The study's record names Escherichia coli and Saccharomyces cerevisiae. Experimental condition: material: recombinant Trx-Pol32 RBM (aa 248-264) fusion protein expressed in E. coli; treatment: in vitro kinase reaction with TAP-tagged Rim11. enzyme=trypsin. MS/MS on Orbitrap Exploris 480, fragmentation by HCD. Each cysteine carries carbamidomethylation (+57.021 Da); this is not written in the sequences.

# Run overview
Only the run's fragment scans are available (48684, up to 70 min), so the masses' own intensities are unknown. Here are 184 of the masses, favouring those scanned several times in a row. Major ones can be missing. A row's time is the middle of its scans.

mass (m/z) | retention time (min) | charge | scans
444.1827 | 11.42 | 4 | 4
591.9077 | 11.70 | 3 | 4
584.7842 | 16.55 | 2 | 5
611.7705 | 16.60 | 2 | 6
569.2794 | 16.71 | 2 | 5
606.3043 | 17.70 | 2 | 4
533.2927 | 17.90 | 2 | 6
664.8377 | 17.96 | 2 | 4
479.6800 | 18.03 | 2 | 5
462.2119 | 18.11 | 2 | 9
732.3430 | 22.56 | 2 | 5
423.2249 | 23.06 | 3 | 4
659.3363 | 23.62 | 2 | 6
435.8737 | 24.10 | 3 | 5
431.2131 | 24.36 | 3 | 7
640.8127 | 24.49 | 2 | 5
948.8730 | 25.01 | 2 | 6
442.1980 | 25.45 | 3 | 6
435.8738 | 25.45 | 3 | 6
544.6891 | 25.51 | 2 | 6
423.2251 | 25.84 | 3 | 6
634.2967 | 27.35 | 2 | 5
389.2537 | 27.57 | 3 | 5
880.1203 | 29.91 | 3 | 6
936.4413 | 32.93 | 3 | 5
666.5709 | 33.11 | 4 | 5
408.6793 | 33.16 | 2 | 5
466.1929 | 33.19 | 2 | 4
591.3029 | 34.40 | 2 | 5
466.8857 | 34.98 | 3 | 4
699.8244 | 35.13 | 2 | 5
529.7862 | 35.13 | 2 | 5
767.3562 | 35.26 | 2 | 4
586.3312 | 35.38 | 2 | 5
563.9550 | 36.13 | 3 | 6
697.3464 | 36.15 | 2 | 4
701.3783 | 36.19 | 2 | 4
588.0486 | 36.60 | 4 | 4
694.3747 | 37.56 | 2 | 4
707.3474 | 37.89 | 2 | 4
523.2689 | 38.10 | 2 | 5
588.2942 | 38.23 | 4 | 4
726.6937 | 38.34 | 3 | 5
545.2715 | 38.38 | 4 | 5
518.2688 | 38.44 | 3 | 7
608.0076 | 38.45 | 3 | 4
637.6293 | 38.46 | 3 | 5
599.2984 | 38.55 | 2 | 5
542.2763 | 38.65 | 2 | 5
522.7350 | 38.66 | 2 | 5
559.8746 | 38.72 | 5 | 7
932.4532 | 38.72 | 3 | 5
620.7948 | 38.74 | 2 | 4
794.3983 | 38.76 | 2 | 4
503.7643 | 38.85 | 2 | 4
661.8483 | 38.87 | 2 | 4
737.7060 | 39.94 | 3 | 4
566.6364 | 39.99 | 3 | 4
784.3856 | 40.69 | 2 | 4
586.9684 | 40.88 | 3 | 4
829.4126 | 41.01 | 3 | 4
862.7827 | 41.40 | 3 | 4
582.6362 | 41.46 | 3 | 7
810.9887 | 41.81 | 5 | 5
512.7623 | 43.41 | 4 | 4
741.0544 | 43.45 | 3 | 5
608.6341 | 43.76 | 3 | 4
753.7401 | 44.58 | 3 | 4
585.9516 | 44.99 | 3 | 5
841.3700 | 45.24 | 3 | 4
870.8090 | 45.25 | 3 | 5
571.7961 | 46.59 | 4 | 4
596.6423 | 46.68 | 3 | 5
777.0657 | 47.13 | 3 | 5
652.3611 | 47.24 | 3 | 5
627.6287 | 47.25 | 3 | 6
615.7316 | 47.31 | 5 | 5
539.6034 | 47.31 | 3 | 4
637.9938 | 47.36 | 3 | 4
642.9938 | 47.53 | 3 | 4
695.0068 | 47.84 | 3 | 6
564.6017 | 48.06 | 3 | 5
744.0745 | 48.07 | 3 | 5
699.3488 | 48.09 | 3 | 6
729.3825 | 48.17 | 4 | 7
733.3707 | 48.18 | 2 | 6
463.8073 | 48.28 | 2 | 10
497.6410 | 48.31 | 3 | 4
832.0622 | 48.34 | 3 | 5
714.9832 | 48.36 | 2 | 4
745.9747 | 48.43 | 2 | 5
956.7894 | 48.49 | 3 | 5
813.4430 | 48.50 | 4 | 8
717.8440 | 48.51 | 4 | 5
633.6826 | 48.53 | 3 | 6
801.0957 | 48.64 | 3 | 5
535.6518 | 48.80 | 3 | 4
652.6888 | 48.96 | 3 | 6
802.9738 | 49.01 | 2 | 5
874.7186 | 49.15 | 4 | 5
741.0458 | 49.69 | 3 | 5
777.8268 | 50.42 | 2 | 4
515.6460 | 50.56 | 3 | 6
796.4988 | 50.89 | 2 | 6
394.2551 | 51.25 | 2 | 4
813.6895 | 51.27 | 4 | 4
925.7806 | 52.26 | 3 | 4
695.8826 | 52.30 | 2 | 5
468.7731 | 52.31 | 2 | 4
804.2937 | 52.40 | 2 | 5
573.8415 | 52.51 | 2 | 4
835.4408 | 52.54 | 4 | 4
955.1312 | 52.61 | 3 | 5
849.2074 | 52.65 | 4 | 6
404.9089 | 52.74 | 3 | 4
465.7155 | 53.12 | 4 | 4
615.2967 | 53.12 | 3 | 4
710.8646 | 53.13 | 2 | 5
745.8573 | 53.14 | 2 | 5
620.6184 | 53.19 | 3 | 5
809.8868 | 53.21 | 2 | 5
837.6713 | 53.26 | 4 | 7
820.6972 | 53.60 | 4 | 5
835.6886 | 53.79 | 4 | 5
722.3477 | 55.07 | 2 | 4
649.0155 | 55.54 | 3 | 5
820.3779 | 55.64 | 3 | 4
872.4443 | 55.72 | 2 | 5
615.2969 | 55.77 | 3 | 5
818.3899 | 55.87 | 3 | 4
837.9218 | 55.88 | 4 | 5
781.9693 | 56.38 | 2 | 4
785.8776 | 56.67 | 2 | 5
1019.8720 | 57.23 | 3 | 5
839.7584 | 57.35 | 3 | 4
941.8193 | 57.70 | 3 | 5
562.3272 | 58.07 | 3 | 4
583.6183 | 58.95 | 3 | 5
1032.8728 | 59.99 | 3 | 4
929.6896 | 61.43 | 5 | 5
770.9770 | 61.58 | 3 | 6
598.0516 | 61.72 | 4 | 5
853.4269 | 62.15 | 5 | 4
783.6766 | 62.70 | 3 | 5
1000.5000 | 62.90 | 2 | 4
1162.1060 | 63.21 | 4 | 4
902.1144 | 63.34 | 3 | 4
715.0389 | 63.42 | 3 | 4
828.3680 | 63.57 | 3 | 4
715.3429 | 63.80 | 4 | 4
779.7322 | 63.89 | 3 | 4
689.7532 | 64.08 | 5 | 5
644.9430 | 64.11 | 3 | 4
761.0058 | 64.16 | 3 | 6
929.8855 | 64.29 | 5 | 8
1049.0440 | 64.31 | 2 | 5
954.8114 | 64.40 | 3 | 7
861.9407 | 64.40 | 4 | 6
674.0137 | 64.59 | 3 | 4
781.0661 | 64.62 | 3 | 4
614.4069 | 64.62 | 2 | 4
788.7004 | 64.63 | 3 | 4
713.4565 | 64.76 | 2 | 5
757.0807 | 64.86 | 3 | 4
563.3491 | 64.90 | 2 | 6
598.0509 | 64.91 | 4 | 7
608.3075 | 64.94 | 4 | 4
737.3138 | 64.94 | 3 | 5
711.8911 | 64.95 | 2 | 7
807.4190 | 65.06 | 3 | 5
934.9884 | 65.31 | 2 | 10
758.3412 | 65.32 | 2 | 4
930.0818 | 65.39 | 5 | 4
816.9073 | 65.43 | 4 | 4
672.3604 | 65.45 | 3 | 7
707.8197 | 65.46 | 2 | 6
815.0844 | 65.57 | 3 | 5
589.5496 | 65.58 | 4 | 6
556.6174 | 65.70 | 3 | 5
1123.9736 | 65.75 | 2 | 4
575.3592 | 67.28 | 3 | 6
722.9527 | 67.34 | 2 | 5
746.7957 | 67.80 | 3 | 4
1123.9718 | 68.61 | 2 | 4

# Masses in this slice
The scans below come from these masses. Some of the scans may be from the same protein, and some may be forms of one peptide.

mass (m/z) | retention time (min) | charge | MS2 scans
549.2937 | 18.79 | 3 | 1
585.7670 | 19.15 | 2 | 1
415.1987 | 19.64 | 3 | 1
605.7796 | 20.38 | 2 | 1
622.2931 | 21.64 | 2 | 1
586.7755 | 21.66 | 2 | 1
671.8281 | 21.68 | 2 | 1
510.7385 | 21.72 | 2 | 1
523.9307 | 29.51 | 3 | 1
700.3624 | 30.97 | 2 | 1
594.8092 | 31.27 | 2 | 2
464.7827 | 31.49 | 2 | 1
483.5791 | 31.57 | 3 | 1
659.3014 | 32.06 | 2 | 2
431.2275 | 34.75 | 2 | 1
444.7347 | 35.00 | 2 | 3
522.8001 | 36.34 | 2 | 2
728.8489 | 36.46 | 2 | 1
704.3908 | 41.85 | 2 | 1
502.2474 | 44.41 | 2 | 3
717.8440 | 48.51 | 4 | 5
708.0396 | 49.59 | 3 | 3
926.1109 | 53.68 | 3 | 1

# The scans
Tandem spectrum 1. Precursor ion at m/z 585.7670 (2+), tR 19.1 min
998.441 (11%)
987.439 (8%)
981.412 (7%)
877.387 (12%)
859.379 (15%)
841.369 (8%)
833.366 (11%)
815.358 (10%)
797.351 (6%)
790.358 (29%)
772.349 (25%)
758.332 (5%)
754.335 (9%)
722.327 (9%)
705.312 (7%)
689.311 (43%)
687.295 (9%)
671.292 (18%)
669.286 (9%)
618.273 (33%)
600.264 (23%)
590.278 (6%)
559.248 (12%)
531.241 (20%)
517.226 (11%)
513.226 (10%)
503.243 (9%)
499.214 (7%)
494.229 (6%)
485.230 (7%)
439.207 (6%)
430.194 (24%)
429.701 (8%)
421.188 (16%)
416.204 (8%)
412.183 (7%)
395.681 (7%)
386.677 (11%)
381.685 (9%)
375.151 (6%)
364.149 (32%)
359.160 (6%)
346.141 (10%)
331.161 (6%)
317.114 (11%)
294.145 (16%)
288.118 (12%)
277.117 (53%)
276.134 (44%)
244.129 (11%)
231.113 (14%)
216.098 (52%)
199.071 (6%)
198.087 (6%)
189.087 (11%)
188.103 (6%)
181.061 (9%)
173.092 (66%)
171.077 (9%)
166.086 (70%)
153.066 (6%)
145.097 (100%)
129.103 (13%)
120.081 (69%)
Peak labels: y1 +F = 166.086, y2 +Q = 294.145, y9 = 998.441, b2 +TA = 173.092, b3 +D = 288.118, b5 +KD = 531.241, b6 +S = 618.273, b7 +A = 689.311, b8 +T = 790.358, b8++ = 395.681, b9 +S = 877.387, y2-H2O = 276.134, y2-NH3 = 277.117, y3-NH3 = 364.149, y9-NH3 = 981.412, b5-H2O = 513.226, b6-H2O = 600.264, b8-H2O = 772.349, b8-H2O++ = 386.677, b9-H2O = 859.379, b9-H2O++ = 430.194, b10-H2O = 987.439, a2 = 145.097, a5 = 503.243, a6 = 590.278, int. TS-H2O = 171.077, int. SQ-CO = 188.103, int. TS = 189.087, int. SQ-H2O = 198.087, int. SQ = 216.098, int. DK = 244.129, int. KDS = 331.161, int. DSAT = 375.151, immonium F = 120.081
Assignment: TADKDSATSQF [very high]
Source protein: Peptidyl-prolyl cis-trans isomerase A (ppiA, P0AFL5)

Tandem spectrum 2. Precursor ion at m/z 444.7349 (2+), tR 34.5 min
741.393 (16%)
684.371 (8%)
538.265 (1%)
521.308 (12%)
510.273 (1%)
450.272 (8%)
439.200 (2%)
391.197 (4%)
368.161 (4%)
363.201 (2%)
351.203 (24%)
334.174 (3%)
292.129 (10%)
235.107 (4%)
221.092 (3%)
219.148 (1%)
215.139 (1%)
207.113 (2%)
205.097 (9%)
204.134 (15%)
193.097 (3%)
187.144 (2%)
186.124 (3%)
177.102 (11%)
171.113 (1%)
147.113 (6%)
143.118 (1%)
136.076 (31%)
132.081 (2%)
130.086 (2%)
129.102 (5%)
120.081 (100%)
Peak labels: y1 +K = 147.113, y2 +G = 204.134, y3 +F = 351.203, y4 +V = 450.272, y5 +A = 521.308, y6 +Y = 684.371, y7 +G = 741.393, b2 +FG = 205.097, b3 +Y = 368.161, b4 +A = 439.200, b5 +V = 538.265, y1-H2O = 129.102, y1-NH3 = 130.086, y2-H2O = 186.124, y3-NH3 = 334.174, a2 = 177.102, a5 = 510.273, int. AV-CO = 143.118, int. AV = 171.113, int. GY-CO = 193.097, int. YA-CO = 207.113, int. GY = 221.092, int. YA = 235.107, int. GYA = 292.129, int. GYAV = 391.197, immonium F = 120.081, immonium Y = 136.076
Assignment: FGYAVFGK [very high]
Source protein: Peptidyl-prolyl cis-trans isomerase A (ppiA, P0AFL5)

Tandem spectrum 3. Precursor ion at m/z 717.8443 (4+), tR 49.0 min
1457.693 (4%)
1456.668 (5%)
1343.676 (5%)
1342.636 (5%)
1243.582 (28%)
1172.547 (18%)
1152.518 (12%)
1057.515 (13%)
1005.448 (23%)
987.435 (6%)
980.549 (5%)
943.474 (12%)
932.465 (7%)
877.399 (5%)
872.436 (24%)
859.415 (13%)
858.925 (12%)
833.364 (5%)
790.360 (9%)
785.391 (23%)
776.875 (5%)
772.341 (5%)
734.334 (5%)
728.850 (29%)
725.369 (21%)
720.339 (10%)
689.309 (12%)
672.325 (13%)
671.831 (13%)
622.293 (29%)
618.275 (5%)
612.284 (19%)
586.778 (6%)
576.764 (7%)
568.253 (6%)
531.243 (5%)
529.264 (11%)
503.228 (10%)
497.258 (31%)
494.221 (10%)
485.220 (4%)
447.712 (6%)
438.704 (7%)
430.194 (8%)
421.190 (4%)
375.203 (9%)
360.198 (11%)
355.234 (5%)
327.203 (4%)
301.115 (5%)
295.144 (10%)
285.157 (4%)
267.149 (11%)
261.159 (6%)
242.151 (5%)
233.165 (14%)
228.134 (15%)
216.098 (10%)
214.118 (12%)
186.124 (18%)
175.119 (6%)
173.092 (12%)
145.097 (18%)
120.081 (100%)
Relative to scan 1, this peptide measures about 1697.83 Da heavier. The peaks in common include that scan's b2, b5, b6, b7, b8 and b9.
Peak labels: y1 +R = 175.119, y3 +GQ = 360.198, y4 +H = 497.258, y5 +D = 612.284, y6 +L = 725.369, y7 +F = 872.436, y8 +A = 943.474, y9 +N = 1057.515, y9++ = 529.264, y10 +D = 1172.547, y10++ = 586.778, y11 +A = 1243.582, y11++ = 622.293, y12 +V = 1342.636, y12++ = 671.831, y13++ +N = 728.850, y14++ +I = 785.391, y15++ +F = 858.925, y16++ +F = 932.465, b2 +TA = 173.092, b5 +DKD = 531.243, b6 +S = 618.275, b7 +A = 689.309, b8 +T = 790.360, b9 +S = 877.399, b10 +Q = 1005.448, b10++ = 503.228, b11 +F = 1152.518, b11++ = 576.764, y13-NH3++ = 720.339, y14-NH3++ = 776.875, b8-H2O = 772.341, b9-H2O++ = 430.194, b10-H2O = 987.435, b10-H2O++ = 494.221, b11-NH3++ = 568.253, a2 = 145.097, int. NV-CO = 186.124, int. NV = 214.118, int. SQ = 216.098, int. IN = 228.134, int. FI-CO = 233.165, int. FI = 261.159, int. FF-CO = 267.149, int. NVA = 285.157, int. FF = 295.144, int. ADN = 301.115, int. INV = 327.203, int. FIN = 375.203, immonium F = 120.081
Assignment: TADKDSATSQFFINVADNAFLDHGQR [very high]
Source protein: Peptidyl-prolyl cis-trans isomerase A (ppiA, P0AFL5)

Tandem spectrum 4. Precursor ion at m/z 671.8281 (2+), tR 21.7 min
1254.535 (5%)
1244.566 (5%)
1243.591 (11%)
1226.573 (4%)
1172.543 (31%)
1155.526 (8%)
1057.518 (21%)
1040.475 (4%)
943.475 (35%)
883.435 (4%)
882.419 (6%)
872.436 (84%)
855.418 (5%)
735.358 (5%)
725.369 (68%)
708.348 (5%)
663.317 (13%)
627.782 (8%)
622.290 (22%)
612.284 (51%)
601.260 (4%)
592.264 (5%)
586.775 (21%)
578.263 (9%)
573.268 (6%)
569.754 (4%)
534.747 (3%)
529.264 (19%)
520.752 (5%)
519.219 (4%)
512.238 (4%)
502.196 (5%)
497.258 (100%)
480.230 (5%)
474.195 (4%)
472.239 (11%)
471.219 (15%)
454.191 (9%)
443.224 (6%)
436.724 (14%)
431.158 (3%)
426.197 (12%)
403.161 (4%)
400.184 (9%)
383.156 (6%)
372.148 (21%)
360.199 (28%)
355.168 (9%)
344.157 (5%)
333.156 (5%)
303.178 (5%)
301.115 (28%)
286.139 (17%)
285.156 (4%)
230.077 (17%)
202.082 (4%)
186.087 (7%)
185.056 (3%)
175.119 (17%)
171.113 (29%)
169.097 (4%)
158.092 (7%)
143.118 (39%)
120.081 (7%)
Relative to scan 3, this peptide measures about 1525.71 Da lighter. Recurring here: scan 3's y7, y8, y9, y9++, y10, y10++, y11 and y11++.
Peak labels: y1 +R = 175.119, y2 +Q = 303.178, y3 +G = 360.199, y4 +H = 497.258, y5 +D = 612.284, y6 +L = 725.369, y7 +F = 872.436, y7++ = 436.724, y8 +A = 943.475, y8++ = 472.239, y9 +N = 1057.518, y9++ = 529.264, y10 +D = 1172.543, y10++ = 586.775, y11 +A = 1243.591, y11++ = 622.290, b2 +VA = 171.113, b3 +D = 286.139, b4 +N = 400.184, b5 +A = 471.219, b10 = 1040.475, y1-NH3 = 158.092, y4-NH3 = 480.230, y6-NH3 = 708.348, y7-NH3 = 855.418, y10-NH3 = 1155.526, y10-NH3++ = 578.263, b4-NH3 = 383.156, b5-NH3 = 454.191, b6-NH3 = 601.260, a2 = 143.118, a5 = 443.224, precursor-NH3++ = 663.317, int. NA = 186.087, int. DN-CO = 202.082, int. DN = 230.077, int. ADN = 301.115, int. NAF = 333.156, int. ADNA = 372.148, immonium F = 120.081
Assignment: VADNAFLDHGQR [very high]
Source protein: Peptidyl-prolyl cis-trans isomerase A (ppiA, P0AFL5)

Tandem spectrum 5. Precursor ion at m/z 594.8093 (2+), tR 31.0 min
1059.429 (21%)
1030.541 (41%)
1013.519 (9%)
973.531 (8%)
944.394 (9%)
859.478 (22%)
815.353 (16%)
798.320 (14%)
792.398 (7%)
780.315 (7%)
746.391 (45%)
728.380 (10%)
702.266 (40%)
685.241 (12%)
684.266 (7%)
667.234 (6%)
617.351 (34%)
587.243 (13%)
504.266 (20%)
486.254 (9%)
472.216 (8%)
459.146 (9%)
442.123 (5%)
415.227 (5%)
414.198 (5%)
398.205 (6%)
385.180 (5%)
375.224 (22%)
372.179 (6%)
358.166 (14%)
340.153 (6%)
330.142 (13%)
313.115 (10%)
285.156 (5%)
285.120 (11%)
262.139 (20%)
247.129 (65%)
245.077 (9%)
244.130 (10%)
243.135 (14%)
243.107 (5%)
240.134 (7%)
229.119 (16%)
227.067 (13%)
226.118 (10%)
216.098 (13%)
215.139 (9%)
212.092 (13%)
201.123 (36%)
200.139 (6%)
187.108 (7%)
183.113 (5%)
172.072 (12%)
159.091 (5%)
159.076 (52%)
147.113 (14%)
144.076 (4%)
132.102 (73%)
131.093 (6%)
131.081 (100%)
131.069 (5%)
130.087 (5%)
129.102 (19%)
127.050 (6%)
Peak labels: y1 +K = 147.113, y2 +D = 262.139, y3 +L = 375.224, y4 +E = 504.266, y5 +L = 617.351, y6 +E = 746.391, y7 +I = 859.478, y8 +N = 973.531, y9 +G = 1030.541, b2 +SA = 159.076, b3 +G = 216.098, b4 +N = 330.142, y1-H2O = 129.102, y1-NH3 = 130.087, y2-H2O = 244.130, y4-H2O = 486.254, y6-H2O = 728.380, y9-NH3 = 1013.519, b4-NH3 = 313.115, a2 = 131.081, int. GN-CO = 144.076, int. GN = 172.072, int. LD-CO = 201.123, int. IE-CO = 215.139, int. LD = 229.119, int. AGN = 243.107, int. IE = 243.135, int. GNI = 285.156, int. ELE = 372.179, int. GNIE = 414.198
Assignment: SAGNIELELDK [very high]
Source protein: Peptidyl-prolyl cis-trans isomerase A (ppiA, P0AFL5)

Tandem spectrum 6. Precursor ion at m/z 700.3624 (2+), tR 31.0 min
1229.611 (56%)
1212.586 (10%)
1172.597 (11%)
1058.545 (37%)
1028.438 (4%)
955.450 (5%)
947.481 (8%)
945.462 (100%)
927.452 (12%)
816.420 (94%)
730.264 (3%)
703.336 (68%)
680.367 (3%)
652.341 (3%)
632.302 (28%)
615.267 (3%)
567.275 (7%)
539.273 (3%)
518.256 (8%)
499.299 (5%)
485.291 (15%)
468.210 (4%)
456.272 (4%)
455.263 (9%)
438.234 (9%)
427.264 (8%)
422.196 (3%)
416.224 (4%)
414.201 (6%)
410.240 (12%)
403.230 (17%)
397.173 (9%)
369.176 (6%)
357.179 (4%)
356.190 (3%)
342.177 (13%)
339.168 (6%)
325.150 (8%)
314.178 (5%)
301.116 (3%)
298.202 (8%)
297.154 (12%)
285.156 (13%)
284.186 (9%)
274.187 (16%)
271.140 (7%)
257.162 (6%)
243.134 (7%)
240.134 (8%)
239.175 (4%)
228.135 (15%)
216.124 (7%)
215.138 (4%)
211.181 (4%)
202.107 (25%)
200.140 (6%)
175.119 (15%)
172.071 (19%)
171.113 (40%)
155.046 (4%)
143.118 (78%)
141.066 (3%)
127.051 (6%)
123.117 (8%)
Peak labels: y1 +R = 175.119, y2 +V = 274.187, y3 +E = 403.230, y4 +D = 518.256, y5 +N = 632.302, y6 +A = 703.336, y7 +L = 816.420, y8 +E = 945.462, y9 +L = 1058.545, y10 +N = 1172.597, y11 +G = 1229.611, b2 +AV = 171.113, b3 +G = 228.135, b4 +N = 342.177, b5 +L = 455.263, y2-NH3 = 257.162, y5-NH3 = 615.267, y8-H2O = 927.452, y11-NH3 = 1212.586, b4-NH3 = 325.150, b5-NH3 = 438.234, b6-NH3 = 567.275, b7-NH3 = 680.367, a2 = 143.118, a3 = 200.140, a5 = 427.264, int. GN = 172.071, int. LE-CO = 215.138, int. LE = 243.134, int. VGN = 271.140, int. GNL = 285.156, int. AND = 301.116, int. NLE-H2O = 339.168, int. NLE = 357.179, int. GNLE = 414.201
Assignment: AVGNLELANDEVR [very high]
Source protein: Stringent starvation protein B (sspB, P0AFZ4)

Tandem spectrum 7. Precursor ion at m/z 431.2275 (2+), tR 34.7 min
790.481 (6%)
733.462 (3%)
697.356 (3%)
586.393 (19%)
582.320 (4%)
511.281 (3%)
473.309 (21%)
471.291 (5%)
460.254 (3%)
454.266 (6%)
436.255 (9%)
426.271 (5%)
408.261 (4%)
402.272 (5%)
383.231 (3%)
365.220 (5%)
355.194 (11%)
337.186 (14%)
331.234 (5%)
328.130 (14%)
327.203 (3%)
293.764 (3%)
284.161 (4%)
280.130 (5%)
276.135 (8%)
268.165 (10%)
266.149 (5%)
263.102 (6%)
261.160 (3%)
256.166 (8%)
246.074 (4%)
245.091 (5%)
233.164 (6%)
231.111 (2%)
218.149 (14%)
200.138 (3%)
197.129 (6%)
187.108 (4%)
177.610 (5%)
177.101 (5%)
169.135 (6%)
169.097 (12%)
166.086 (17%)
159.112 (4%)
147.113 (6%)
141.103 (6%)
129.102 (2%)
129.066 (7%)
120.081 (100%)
Peak labels: y1 +F = 166.086, y2 +N = 280.130, b2 +AP = 169.097, b3 +V = 268.165, b4 +S = 355.194, b5 +V = 454.266, b6 +Q = 582.320, y2-NH3 = 263.102, b4-H2O = 337.186, b5-H2O = 436.255, a2 = 141.103, a4 = 327.203, a5 = 426.271, int. VS-CO = 159.112, int. PV-CO = 169.135, int. VS = 187.108, int. PV = 197.129, int. PVS-H2O = 266.149, int. PVS = 284.161, int. PVSV = 383.231, immonium F = 120.081
Assignment: APVSVQNF [very high]
Source protein: Peptidyl-prolyl cis-trans isomerase A (ppiA, P0AFL5)

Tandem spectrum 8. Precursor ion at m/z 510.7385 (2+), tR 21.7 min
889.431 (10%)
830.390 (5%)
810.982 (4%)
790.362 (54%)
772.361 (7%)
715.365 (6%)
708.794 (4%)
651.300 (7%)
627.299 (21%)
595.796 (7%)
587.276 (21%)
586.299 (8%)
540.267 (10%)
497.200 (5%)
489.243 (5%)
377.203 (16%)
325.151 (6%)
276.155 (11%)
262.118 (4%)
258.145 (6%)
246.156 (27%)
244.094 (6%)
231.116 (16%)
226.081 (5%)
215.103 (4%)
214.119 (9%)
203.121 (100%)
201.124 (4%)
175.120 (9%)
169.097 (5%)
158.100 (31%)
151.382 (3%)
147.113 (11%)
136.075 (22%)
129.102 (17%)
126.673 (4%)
Peak labels: y1 +K = 147.113, y2 +E = 276.155, y3 +T = 377.203, y4 +Y = 540.267, y5 +S = 627.299, y6 +Y = 790.362, y7 +V = 889.431, b2 +MV = 231.116, y1-H2O = 129.102, y2-H2O = 258.145, a2 = 203.121, immonium Y = 136.075
Assignment: MVYSYTEK [very high]
Source protein: DNA-directed RNA polymerase subunit beta (rpoB, P0A8V4)

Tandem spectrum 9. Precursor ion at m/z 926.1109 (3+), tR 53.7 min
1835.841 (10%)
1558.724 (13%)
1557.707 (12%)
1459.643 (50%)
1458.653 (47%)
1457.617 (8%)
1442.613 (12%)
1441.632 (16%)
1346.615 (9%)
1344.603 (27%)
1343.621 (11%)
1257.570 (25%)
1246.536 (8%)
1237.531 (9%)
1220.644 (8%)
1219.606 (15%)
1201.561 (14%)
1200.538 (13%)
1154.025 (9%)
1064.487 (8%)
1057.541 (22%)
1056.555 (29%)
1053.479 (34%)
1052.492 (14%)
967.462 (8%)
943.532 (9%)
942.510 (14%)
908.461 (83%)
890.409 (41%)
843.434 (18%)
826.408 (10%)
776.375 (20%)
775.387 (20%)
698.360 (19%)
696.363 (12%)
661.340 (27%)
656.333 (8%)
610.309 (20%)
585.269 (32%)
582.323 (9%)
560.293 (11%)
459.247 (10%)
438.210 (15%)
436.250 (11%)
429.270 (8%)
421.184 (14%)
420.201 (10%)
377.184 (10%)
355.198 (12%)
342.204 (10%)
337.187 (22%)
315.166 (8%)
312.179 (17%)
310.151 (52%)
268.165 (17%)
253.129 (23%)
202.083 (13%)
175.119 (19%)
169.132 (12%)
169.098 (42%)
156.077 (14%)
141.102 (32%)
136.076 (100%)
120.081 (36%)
Relative to scan 7, this peptide measures about 1914.87 Da heavier. Recurring here: that scan's b2, b3, b4 and b6.
Peak labels: y1 +R = 175.119, y2 +H = 312.179, y3 +F = 459.247, y4 +T = 560.293, y5 +T = 661.340, y6 +N = 775.387, y8 +YN = 1052.492, y11 +SGF = 1343.621, b2 +AP = 169.098, b3 +V = 268.165, b4 +S = 355.198, b6 +VQ = 582.323, b7 +N = 696.363, b8 +F = 843.434, b9 +V = 942.510, b10 +D = 1057.541, b4-H2O = 337.187, b5-H2O = 436.250, b8-NH3 = 826.408, a2 = 141.102, int. NS = 202.083, int. SVQ = 315.166, int. YVN = 377.184, immonium F = 120.081, immonium Y = 136.076
Assignment: APVSVQNFVDYVNSGFYNNTTFHR [very high]
Source protein: Peptidyl-prolyl cis-trans isomerase A (ppiA, P0AFL5)

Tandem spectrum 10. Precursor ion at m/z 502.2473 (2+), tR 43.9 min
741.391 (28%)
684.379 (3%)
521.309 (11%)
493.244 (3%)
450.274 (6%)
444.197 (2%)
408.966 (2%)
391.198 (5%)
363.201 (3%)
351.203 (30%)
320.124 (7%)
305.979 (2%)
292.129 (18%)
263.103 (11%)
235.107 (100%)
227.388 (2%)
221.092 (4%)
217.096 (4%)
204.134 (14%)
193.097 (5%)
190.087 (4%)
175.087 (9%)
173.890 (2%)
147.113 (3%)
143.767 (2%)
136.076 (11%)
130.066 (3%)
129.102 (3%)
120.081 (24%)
Compared with scan 2, the neutral mass is about 115.02 Da heavier. Shared peaks include that scan's y1, y2, y3, y4, y5, y6 and y7. Shifted by that mass: scan 2's b2 to 320.124 (b3 here).
Peak labels: y1 +K = 147.113, y2 +G = 204.134, y3 +F = 351.203, y4 +V = 450.274, y5 +A = 521.309, y6 +Y = 684.379, y7 +G = 741.391, b2 +DF = 263.103, b3 +G = 320.124, y1-H2O = 129.102, a2 = 235.107, a3 = 292.129, precursor-H2O++ = 493.244, int. GY-CO = 193.097, int. GY = 221.092, int. GYAV = 391.198, immonium F = 120.081, immonium Y = 136.076
Assignment: DFGYAVFGK [very high]
Source protein: Peptidyl-prolyl cis-trans isomerase A (ppiA, P0AFL5)

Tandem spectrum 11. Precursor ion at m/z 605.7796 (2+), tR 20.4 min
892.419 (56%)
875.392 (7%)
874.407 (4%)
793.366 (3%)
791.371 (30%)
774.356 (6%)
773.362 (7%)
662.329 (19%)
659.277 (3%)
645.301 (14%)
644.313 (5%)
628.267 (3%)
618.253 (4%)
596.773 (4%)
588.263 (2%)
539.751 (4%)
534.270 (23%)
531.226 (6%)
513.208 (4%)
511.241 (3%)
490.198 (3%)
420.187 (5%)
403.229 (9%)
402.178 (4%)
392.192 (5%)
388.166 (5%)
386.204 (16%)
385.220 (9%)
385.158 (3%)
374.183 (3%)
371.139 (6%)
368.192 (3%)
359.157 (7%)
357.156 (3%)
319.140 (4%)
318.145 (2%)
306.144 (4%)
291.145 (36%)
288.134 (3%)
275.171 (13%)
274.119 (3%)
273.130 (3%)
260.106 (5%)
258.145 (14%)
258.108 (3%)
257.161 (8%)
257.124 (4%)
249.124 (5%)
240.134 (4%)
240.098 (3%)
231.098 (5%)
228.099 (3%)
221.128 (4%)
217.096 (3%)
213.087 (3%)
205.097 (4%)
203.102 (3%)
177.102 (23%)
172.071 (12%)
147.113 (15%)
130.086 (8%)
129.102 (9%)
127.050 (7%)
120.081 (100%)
Peak labels: y1 +K = 147.113, y2 +Q = 275.171, y3 +Q = 403.229, y4 +M = 534.270, y5 +Q = 662.329, y6 +E = 791.371, y7 +T = 892.419, b3 +GGG = 172.071, b4 +F = 319.140, b5 +T = 420.187, y1-H2O = 129.102, y1-NH3 = 130.086, y2-H2O = 257.161, y2-NH3 = 258.145, y3-H2O = 385.220, y3-NH3 = 386.204, y5-NH3 = 645.301, y6-H2O = 773.362, y7-H2O = 874.407, y7-NH3 = 875.392, y8-H2O++ = 511.241, y9-H2O++ = 539.751, b5-H2O = 402.178, b7-H2O = 659.277, a4 = 291.145, a5 = 392.192, precursor-H2O++ = 596.773, int. GF-CO = 177.102, int. TE-CO = 203.102, int. GF = 205.097, int. TE-H2O = 213.087, int. FT-CO = 221.128, int. TE = 231.098, int. EQ-H2O = 240.098, int. FT = 249.124, int. QQ = 257.124, int. EQ = 258.108, int. QM = 260.106, int. GFT-H2O = 288.134, int. GFT = 306.144, int. TEQ = 359.157, int. QMQ = 388.166, int. TEQM = 490.198, immonium F = 120.081
Assignment: GGGFTEQMQQK [very high]
Source protein: Peptidyl-prolyl cis-trans isomerase A (ppiA, P0AFL5)

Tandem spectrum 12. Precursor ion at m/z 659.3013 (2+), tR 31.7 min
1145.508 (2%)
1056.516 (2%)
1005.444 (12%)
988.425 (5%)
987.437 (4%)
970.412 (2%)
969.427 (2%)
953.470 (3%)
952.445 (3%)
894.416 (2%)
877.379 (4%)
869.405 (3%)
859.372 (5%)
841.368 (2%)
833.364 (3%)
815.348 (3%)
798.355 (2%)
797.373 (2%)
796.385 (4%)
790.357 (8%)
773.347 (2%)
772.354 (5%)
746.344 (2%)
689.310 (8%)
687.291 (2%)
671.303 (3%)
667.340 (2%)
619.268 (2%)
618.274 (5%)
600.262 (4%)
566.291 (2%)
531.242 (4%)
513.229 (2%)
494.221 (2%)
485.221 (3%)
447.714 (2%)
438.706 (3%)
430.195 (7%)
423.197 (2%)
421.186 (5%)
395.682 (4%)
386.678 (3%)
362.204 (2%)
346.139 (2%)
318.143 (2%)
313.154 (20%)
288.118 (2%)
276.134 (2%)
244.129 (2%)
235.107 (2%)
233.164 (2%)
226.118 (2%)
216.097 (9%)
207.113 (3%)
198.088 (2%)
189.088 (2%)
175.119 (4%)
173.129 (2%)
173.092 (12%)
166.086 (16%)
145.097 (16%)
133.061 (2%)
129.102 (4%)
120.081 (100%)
Against scan 1, this peptide measures about 147.07 Da heavier. Recurring here: that scan's b2, b3, b5, b6, b7, b8, b8++ and y1. Moved by the same mass: scan 1's y9 to 1145.508 (y10 here).
Peak labels: y1 +F = 166.086, y2 +F = 313.154, y10 = 1145.508, b2 +TA = 173.092, b3 +D = 288.118, b5 +KD = 531.242, b6 +S = 618.274, b7 +A = 689.310, b8 +T = 790.357, b8++ = 395.682, b10 +SQ = 1005.444, b5-H2O = 513.229, b6-H2O = 600.262, b7-H2O = 671.303, b8-H2O++ = 386.678, b9-H2O = 859.372, b9-H2O++ = 430.195, b10-H2O = 987.437, b10-NH3 = 988.425, b10-H2O++ = 494.221, a2 = 145.097, int. TS = 189.088, int. SQ-H2O = 198.088, int. SQ = 216.097, int. DK = 244.129, int. QF = 276.134, immonium F = 120.081
Assignment: TADKDSATSQFF [very high]
Source protein: Peptidyl-prolyl cis-trans isomerase A (ppiA, P0AFL5)

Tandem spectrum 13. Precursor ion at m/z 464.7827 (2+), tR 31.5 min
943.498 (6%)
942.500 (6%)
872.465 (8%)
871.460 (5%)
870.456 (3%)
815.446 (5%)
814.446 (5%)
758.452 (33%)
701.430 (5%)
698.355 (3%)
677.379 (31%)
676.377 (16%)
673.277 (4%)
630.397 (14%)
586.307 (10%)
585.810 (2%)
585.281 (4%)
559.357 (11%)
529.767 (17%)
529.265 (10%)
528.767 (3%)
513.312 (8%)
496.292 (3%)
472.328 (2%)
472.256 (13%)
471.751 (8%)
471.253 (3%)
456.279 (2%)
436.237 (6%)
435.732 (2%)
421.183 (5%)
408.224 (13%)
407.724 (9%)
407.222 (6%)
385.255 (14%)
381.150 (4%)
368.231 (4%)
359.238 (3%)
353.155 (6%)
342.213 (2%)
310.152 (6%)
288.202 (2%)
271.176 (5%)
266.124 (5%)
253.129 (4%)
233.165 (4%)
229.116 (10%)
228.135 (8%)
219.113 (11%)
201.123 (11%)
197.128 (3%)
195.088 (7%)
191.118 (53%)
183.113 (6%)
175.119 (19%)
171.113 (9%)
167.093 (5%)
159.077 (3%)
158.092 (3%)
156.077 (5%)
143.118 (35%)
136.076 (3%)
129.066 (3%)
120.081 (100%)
Peak labels: y1 +R = 175.119, y2 +L = 288.202, y3 +A = 359.238, y4 +L = 472.328, y5 +S = 559.357, y6 +A = 630.397, y7 +A = 701.430, y8 +G = 758.452, b2 +GL = 171.113, b3 +G = 228.135, y1-NH3 = 158.092, y2-NH3 = 271.176, y3-NH3 = 342.213, a2 = 143.118
Assignment: GLGAASLALR [very high]
Source protein: Tyrosine recombinase XerC (xerC, P0A8P6)

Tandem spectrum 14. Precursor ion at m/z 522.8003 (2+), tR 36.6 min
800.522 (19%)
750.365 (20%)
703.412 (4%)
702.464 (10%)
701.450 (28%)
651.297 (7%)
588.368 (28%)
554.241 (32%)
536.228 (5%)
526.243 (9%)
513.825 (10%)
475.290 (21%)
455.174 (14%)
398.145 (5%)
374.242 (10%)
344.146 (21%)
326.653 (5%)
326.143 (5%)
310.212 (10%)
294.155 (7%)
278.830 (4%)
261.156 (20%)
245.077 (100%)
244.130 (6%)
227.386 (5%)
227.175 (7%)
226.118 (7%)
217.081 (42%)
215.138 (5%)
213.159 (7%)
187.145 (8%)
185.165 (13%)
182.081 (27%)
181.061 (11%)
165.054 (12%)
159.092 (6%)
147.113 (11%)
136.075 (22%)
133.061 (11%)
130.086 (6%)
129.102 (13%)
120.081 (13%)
Peak labels: y1 +K = 147.113, y2 +N = 261.156, y3 +L = 374.242, y4 +T = 475.290, y5 +L = 588.368, y6 +I = 701.450, y7 +V = 800.522, b2 +DE = 245.077, b3 +V = 344.146, y1-H2O = 129.102, y1-NH3 = 130.086, y2-NH3 = 244.130, a2 = 217.081, int. VI-CO = 185.165, int. LT-CO = 187.145, int. VI = 213.159, int. LT = 215.138, int. IL = 227.175
Assignment: DEVILTLNK [very high]
Source protein: DNA-directed RNA polymerase subunit alpha (rpoA, P0A7Z6)

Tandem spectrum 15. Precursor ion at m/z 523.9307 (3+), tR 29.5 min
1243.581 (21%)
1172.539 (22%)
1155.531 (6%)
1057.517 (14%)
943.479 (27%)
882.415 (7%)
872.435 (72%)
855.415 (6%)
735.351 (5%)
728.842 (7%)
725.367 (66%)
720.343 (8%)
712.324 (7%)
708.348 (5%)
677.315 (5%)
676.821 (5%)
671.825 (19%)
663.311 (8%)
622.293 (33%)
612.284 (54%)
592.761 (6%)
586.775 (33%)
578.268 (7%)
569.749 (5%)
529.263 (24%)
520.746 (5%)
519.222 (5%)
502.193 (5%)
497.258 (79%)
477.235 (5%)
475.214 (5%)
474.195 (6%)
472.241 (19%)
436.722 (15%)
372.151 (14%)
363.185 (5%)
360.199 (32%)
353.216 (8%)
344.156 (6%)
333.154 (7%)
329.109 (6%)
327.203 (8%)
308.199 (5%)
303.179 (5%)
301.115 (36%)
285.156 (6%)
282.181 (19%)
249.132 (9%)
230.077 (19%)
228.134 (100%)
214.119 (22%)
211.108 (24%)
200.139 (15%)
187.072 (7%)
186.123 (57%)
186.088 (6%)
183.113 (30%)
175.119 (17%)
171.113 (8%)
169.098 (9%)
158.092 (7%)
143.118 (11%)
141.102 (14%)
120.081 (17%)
Relative to scan 4, this peptide measures about 227.13 Da heavier. Shared peaks include that scan's y8, y8++, y9, y9++, y10, y10++, y11 and y11++.
Peak labels: y1 +R = 175.119, y2 +Q = 303.179, y3 +G = 360.199, y4 +H = 497.258, y4++ = 249.132, y5 +D = 612.284, y6 +L = 725.367, y6++ = 363.185, y7 +F = 872.435, y7++ = 436.722, y8 +A = 943.479, y8++ = 472.241, y9 +N = 1057.517, y9++ = 529.263, y10 +D = 1172.539, y10++ = 586.775, y11 +A = 1243.581, y11++ = 622.293, y12++ +V = 671.825, y13++ +N = 728.842, b2 +IN = 228.134, b3 +V = 327.203, y1-NH3 = 158.092, y6-NH3 = 708.348, y7-NH3 = 855.415, y9-NH3++ = 520.746, y10-NH3++ = 578.268, y12-NH3++ = 663.311, y13-NH3++ = 720.343, b2-NH3 = 211.108, a2 = 200.139, int. VA-CO = 143.118, int. VA = 171.113, int. NA = 186.088, int. NV-CO = 186.123, int. AD = 187.072, int. NV = 214.119, int. DN = 230.077, int. NVA = 285.156, int. ADN = 301.115, int. NAF = 333.154, int. ADNA = 372.151, immonium F = 120.081
Assignment: INVADNAFLDHGQR [very high]
Source protein: Peptidyl-prolyl cis-trans isomerase A (ppiA, P0AFL5)

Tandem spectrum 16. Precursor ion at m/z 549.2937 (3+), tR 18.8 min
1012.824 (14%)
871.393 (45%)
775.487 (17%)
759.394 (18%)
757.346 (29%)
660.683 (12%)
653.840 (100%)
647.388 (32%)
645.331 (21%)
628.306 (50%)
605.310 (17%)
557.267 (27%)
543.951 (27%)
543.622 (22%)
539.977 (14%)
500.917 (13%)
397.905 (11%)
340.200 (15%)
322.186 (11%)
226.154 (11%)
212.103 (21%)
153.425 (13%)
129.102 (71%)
Peak labels: y5 = 557.267, y6 +A = 628.306, y7 +E = 757.346, y8 +N = 871.393, y11++ +PIK = 605.310, y12++ +P = 653.840, y14++ +PN = 759.394, b2 +KP = 226.154, b3 +N = 340.200, b6 +PPI = 647.388, b7 +K = 775.487, y12-NH3++ = 645.331, b3-H2O = 322.186, precursor-NH3+++ = 543.622, int. PN = 212.103
Assignment: KPNPPIKNEADN(-17.03)GLR [moderate]
Source protein: Peptidyl-prolyl cis-trans isomerase A (ppiA, P0AFL5), if the peptide is right

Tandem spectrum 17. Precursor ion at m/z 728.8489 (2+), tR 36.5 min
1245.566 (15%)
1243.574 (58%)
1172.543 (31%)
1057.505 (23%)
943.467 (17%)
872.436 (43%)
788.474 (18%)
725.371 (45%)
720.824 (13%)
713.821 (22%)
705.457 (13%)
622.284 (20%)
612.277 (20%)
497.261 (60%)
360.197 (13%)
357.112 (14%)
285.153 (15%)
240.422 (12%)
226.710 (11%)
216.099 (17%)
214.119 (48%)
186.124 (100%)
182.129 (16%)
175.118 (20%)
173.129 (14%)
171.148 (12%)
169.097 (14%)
Against scan 15, the neutral mass is about 113.09 Da lighter. The peaks in common include that scan's y5, y6, y7, y8, y9, y10, y11 and y11++. Shifted by that mass: that scan's b3 to 214.119 (b2 here).
Peak labels: y1 +R = 175.118, y3 +GQ = 360.197, y4 +H = 497.261, y5 +D = 612.277, y6 +L = 725.371, y7 +F = 872.436, y8 +A = 943.467, y9 +N = 1057.505, y10 +D = 1172.543, y11 +A = 1243.574, y11++ = 622.284, b2 +NV = 214.119, b3 +A = 285.153, a2 = 186.124
Assignment: NVADNAFLDHGQR [very high]
Source protein: Peptidyl-prolyl cis-trans isomerase A (ppiA, P0AFL5)

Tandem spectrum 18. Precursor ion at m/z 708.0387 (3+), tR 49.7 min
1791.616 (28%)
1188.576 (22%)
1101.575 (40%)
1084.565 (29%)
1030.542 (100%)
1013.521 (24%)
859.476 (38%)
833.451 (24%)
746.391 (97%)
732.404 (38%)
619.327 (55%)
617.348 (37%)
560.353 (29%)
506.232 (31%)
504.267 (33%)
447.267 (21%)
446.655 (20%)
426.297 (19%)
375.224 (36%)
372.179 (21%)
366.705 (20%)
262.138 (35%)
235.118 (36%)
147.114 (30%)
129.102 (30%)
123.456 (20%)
Relative to scan 5, this peptide measures about 933.49 Da heavier. Recurring here: scan 5's y1, y2, y3, y4, y5, y6, y7 and y9.
Peak labels: y1 +K = 147.114, y2 +D = 262.138, y3 +L = 375.224, y4 +E = 504.267, y5 +L = 617.348, y6 +E = 746.391, y7 +I = 859.476, y9 +GN = 1030.542, y10 +A = 1101.575, b5 = 506.232, b6 +L = 619.327, b7 +L = 732.404, b7++ = 366.705, b8 +T = 833.451, y1-H2O = 129.102, y9-NH3 = 1013.521, y10-NH3 = 1084.565, int. PH = 235.118, int. ELE = 372.179, int. PHVLL = 560.353
Assignment: GDPHVLLTTSAGNIELELDK [very high]
Source protein: Peptidyl-prolyl cis-trans isomerase A (ppiA, P0AFL5)

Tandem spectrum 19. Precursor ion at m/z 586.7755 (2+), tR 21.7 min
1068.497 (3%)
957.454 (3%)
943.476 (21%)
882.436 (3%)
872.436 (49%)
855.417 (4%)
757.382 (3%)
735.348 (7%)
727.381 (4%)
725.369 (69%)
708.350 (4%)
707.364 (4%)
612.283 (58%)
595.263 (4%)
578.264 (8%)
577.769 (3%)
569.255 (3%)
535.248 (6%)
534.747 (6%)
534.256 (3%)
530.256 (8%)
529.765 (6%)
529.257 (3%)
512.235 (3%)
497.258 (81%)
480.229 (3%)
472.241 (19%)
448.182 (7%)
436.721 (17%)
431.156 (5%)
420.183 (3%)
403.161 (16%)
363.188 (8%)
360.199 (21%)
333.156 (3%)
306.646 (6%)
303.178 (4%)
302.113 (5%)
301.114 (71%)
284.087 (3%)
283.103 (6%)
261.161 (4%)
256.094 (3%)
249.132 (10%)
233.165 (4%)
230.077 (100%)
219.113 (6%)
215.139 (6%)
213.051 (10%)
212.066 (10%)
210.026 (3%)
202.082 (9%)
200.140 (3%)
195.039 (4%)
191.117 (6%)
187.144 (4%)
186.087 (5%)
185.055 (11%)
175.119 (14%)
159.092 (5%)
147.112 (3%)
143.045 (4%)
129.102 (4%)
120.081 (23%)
Against scan 4, the neutral mass is about 170.11 Da lighter. Recurring here: that scan's y4, y5, y6, y7, y7++, y8, y8++ and y9++. Shifted by that mass: scan 4's b4 to 230.077 (b2 here), b5 to 301.114 (b3 here).
Peak labels: y1 +R = 175.119, y2 +Q = 303.178, y3 +G = 360.199, y4 +H = 497.258, y5 +D = 612.283, y5++ = 306.646, y6 +L = 725.369, y6++ = 363.188, y7 +F = 872.436, y7++ = 436.721, y8 +A = 943.476, y8++ = 472.241, y9++ +N = 529.257, b2 +DN = 230.077, b3 +A = 301.114, b4 +F = 448.182, y4-NH3 = 480.229, y5-NH3 = 595.263, y6-H2O = 707.364, y7-NH3 = 855.417, b2-H2O = 212.066, b2-NH3 = 213.051, b3-H2O = 283.103, b3-NH3 = 284.087, b4-NH3 = 431.156, a2 = 202.082, precursor-H2O++ = 577.769, precursor-NH3++ = 578.264, int. NA = 186.087, int. AF-CO = 191.117, int. AF = 219.113, int. FL-CO = 233.165, int. FL = 261.161, int. NAF = 333.156, immonium F = 120.081
Assignment: DNAFLDHGQR [very high]
Source protein: Peptidyl-prolyl cis-trans isomerase A (ppiA, P0AFL5)

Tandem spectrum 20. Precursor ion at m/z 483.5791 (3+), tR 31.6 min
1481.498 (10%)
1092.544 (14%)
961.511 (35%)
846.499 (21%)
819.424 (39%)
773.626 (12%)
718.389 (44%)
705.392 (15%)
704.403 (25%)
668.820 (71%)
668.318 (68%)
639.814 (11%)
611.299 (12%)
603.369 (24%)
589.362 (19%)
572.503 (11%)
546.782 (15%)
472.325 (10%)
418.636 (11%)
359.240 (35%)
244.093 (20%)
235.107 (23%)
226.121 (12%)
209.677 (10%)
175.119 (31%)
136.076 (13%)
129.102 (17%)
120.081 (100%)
Peak labels: y1 +R = 175.119, y3 +AI = 359.240, y4 +I = 472.325, y5 +M = 603.369, y6 +D = 718.389, y7 +K = 846.499, y8 +D = 961.511, y9 +M = 1092.544, y9++ = 546.782, y10++ +E = 611.299, y11++ +G = 639.814, y12++ +G = 668.318, int. GGE = 244.093, y12++ isotope = 668.820
Assignment: LGGEMDKDMIAIR [very high]
Source protein: HTH-type transcriptional regulator PgrR (pgrR, P77333)

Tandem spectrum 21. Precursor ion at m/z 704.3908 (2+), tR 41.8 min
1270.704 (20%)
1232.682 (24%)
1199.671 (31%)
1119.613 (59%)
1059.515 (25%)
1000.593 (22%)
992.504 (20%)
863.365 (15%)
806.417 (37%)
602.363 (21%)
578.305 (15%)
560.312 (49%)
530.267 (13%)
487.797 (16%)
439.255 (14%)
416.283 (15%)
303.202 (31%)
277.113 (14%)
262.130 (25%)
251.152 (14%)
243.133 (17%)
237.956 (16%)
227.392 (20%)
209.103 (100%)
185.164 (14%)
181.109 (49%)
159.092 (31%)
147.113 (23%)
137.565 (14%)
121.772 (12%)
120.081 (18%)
Peak labels: y1 +K = 147.113, y3 +GV = 303.202, y4 +L = 416.283, y5 +W = 602.363, y9 = 1000.593, y11 +AQ = 1199.671, y12 +A = 1270.704, b2 +HA = 209.103, b6 = 578.305, b8 +ID = 806.417, b9 +W = 992.504, b3-H2O = 262.130, a2 = 181.109, immonium W = 159.092
Assignment: HAAQGIIDWLGVK [very high]
Source protein: Putative oxidoreductase AegA (aegA, P37127)

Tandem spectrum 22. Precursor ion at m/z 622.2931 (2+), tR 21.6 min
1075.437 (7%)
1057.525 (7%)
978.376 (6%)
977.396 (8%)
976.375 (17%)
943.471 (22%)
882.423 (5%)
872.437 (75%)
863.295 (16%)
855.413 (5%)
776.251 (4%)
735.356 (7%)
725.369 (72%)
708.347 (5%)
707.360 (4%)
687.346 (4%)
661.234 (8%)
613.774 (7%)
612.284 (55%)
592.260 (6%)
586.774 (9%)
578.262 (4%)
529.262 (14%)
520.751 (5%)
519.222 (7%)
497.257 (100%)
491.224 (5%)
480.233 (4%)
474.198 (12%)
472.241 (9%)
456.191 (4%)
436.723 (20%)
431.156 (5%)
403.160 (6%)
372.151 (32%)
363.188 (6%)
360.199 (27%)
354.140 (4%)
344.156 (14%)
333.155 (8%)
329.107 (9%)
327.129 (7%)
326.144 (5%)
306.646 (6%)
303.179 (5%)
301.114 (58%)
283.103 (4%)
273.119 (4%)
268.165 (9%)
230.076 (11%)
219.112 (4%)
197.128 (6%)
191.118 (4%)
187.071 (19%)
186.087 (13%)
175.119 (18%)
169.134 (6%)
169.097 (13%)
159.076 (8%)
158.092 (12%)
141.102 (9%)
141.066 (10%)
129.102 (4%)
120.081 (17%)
Relative to scan 19, the neutral mass is about 71.04 Da heavier. Recurring here: scan 19's y5++, y6, y6++, y7, y7++, y8, y8++ and y9++. Shifted by that mass: that scan's b2 to 301.114 (b3 here), b3 to 372.151 (b4 here), b4 to 519.222 (b5 here).
Peak labels: y1 +R = 175.119, y2 +Q = 303.179, y3 +G = 360.199, y4 +H = 497.257, y5 +D = 612.284, y5++ = 306.646, y6 +L = 725.369, y6++ = 363.188, y7 +F = 872.437, y7++ = 436.723, y8 +A = 943.471, y8++ = 472.241, y9 +N = 1057.525, y9++ = 529.262, y10++ +D = 586.774, b2 +AD = 187.071, b3 +N = 301.114, b4 +A = 372.151, b5 +F = 519.222, y1-NH3 = 158.092, y4-NH3 = 480.233, y6-H2O = 707.360, y6-NH3 = 708.347, y7-NH3 = 855.413, y9-NH3++ = 520.751, y10-NH3++ = 578.262, b3-H2O = 283.103, b4-H2O = 354.140, a2 = 159.076, a3 = 273.119, a4 = 344.156, a5 = 491.224, int. NA = 186.087, int. AF-CO = 191.118, int. AF = 219.112, int. DN = 230.076, int. NAF = 333.155, immonium F = 120.081
Assignment: ADNAFLDHGQR [very high]
Source protein: Peptidyl-prolyl cis-trans isomerase A (ppiA, P0AFL5)

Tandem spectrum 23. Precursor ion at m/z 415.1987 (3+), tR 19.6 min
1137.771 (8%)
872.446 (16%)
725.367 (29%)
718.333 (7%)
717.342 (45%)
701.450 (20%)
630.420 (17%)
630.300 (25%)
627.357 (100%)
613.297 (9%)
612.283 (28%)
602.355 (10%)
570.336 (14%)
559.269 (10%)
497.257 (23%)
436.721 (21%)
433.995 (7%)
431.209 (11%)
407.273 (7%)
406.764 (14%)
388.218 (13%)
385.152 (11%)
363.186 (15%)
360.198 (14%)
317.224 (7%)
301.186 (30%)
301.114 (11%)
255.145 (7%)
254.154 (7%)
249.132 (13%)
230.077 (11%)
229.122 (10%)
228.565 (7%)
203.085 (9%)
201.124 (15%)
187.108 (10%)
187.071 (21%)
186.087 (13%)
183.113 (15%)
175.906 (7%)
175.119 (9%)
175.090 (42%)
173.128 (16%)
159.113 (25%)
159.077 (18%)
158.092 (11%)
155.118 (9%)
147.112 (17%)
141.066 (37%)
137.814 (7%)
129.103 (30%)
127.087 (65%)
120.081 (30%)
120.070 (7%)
The same neutral mass as scan 22, in a different charge state, but 2 min earlier. The peaks in common include scan 22's b3, y1, y3, y4, y5, y6, y6++ and y7++.
Peak labels: y1 +R = 175.119, y3 +GQ = 360.198, y4 +H = 497.257, y4++ = 249.132, y5 +D = 612.283, y6 +L = 725.367, y6++ = 363.186, y7++ +F = 436.721, b2 +AD = 187.071, b3 +N = 301.114, y1-NH3 = 158.092, a2 = 159.077, immonium F = 120.081
Assignment: ADNAFLDHGQR [very high]
Source protein: Peptidyl-prolyl cis-trans isomerase A (ppiA, P0AFL5)

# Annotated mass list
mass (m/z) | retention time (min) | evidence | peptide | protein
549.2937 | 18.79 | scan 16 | KPNPPIKNEADN(-17.03)GLR (uncertain) | ppiA, if the peptide is right
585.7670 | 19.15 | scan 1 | TADKDSATSQF | ppiA
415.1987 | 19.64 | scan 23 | ADNAFLDHGQR | ppiA
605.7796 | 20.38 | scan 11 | GGGFTEQMQQK | ppiA
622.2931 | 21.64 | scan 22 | ADNAFLDHGQR | ppiA
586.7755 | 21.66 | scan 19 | DNAFLDHGQR | ppiA
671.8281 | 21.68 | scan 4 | VADNAFLDHGQR | ppiA
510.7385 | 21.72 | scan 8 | MVYSYTEK | rpoB
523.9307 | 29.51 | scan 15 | INVADNAFLDHGQR | ppiA
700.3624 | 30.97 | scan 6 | AVGNLELANDEVR | sspB
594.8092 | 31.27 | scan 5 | SAGNIELELDK | ppiA
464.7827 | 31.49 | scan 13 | GLGAASLALR | xerC
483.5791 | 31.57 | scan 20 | LGGEMDKDMIAIR | pgrR
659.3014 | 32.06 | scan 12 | TADKDSATSQFF | ppiA
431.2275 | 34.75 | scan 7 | APVSVQNF | ppiA
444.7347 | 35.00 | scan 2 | FGYAVFGK | ppiA
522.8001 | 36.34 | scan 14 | DEVILTLNK | rpoA
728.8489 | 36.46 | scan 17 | NVADNAFLDHGQR | ppiA
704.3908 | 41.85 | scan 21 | HAAQGIIDWLGVK | aegA
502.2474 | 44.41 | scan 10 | DFGYAVFGK | ppiA
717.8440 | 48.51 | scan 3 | TADKDSATSQFFINVADNAFLDHGQR | ppiA
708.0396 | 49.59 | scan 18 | GDPHVLLTTSAGNIELELDK | ppiA
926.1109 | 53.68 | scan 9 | APVSVQNFVDYVNSGFYNNTTFHR | ppiA

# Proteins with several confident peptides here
- Scans 1, 2, 3, 4, 5, 7, 9, 10, 11, 12, 15, 17, 18, 19, 22 and 23: 15 peptides of Peptidyl-prolyl cis-trans isomerase A (ppiA, P0AFL5). These scans cover residues 27-46, 49-72, 81-91 and 117-151 of its 190 residues. Scan 16 may belong here too.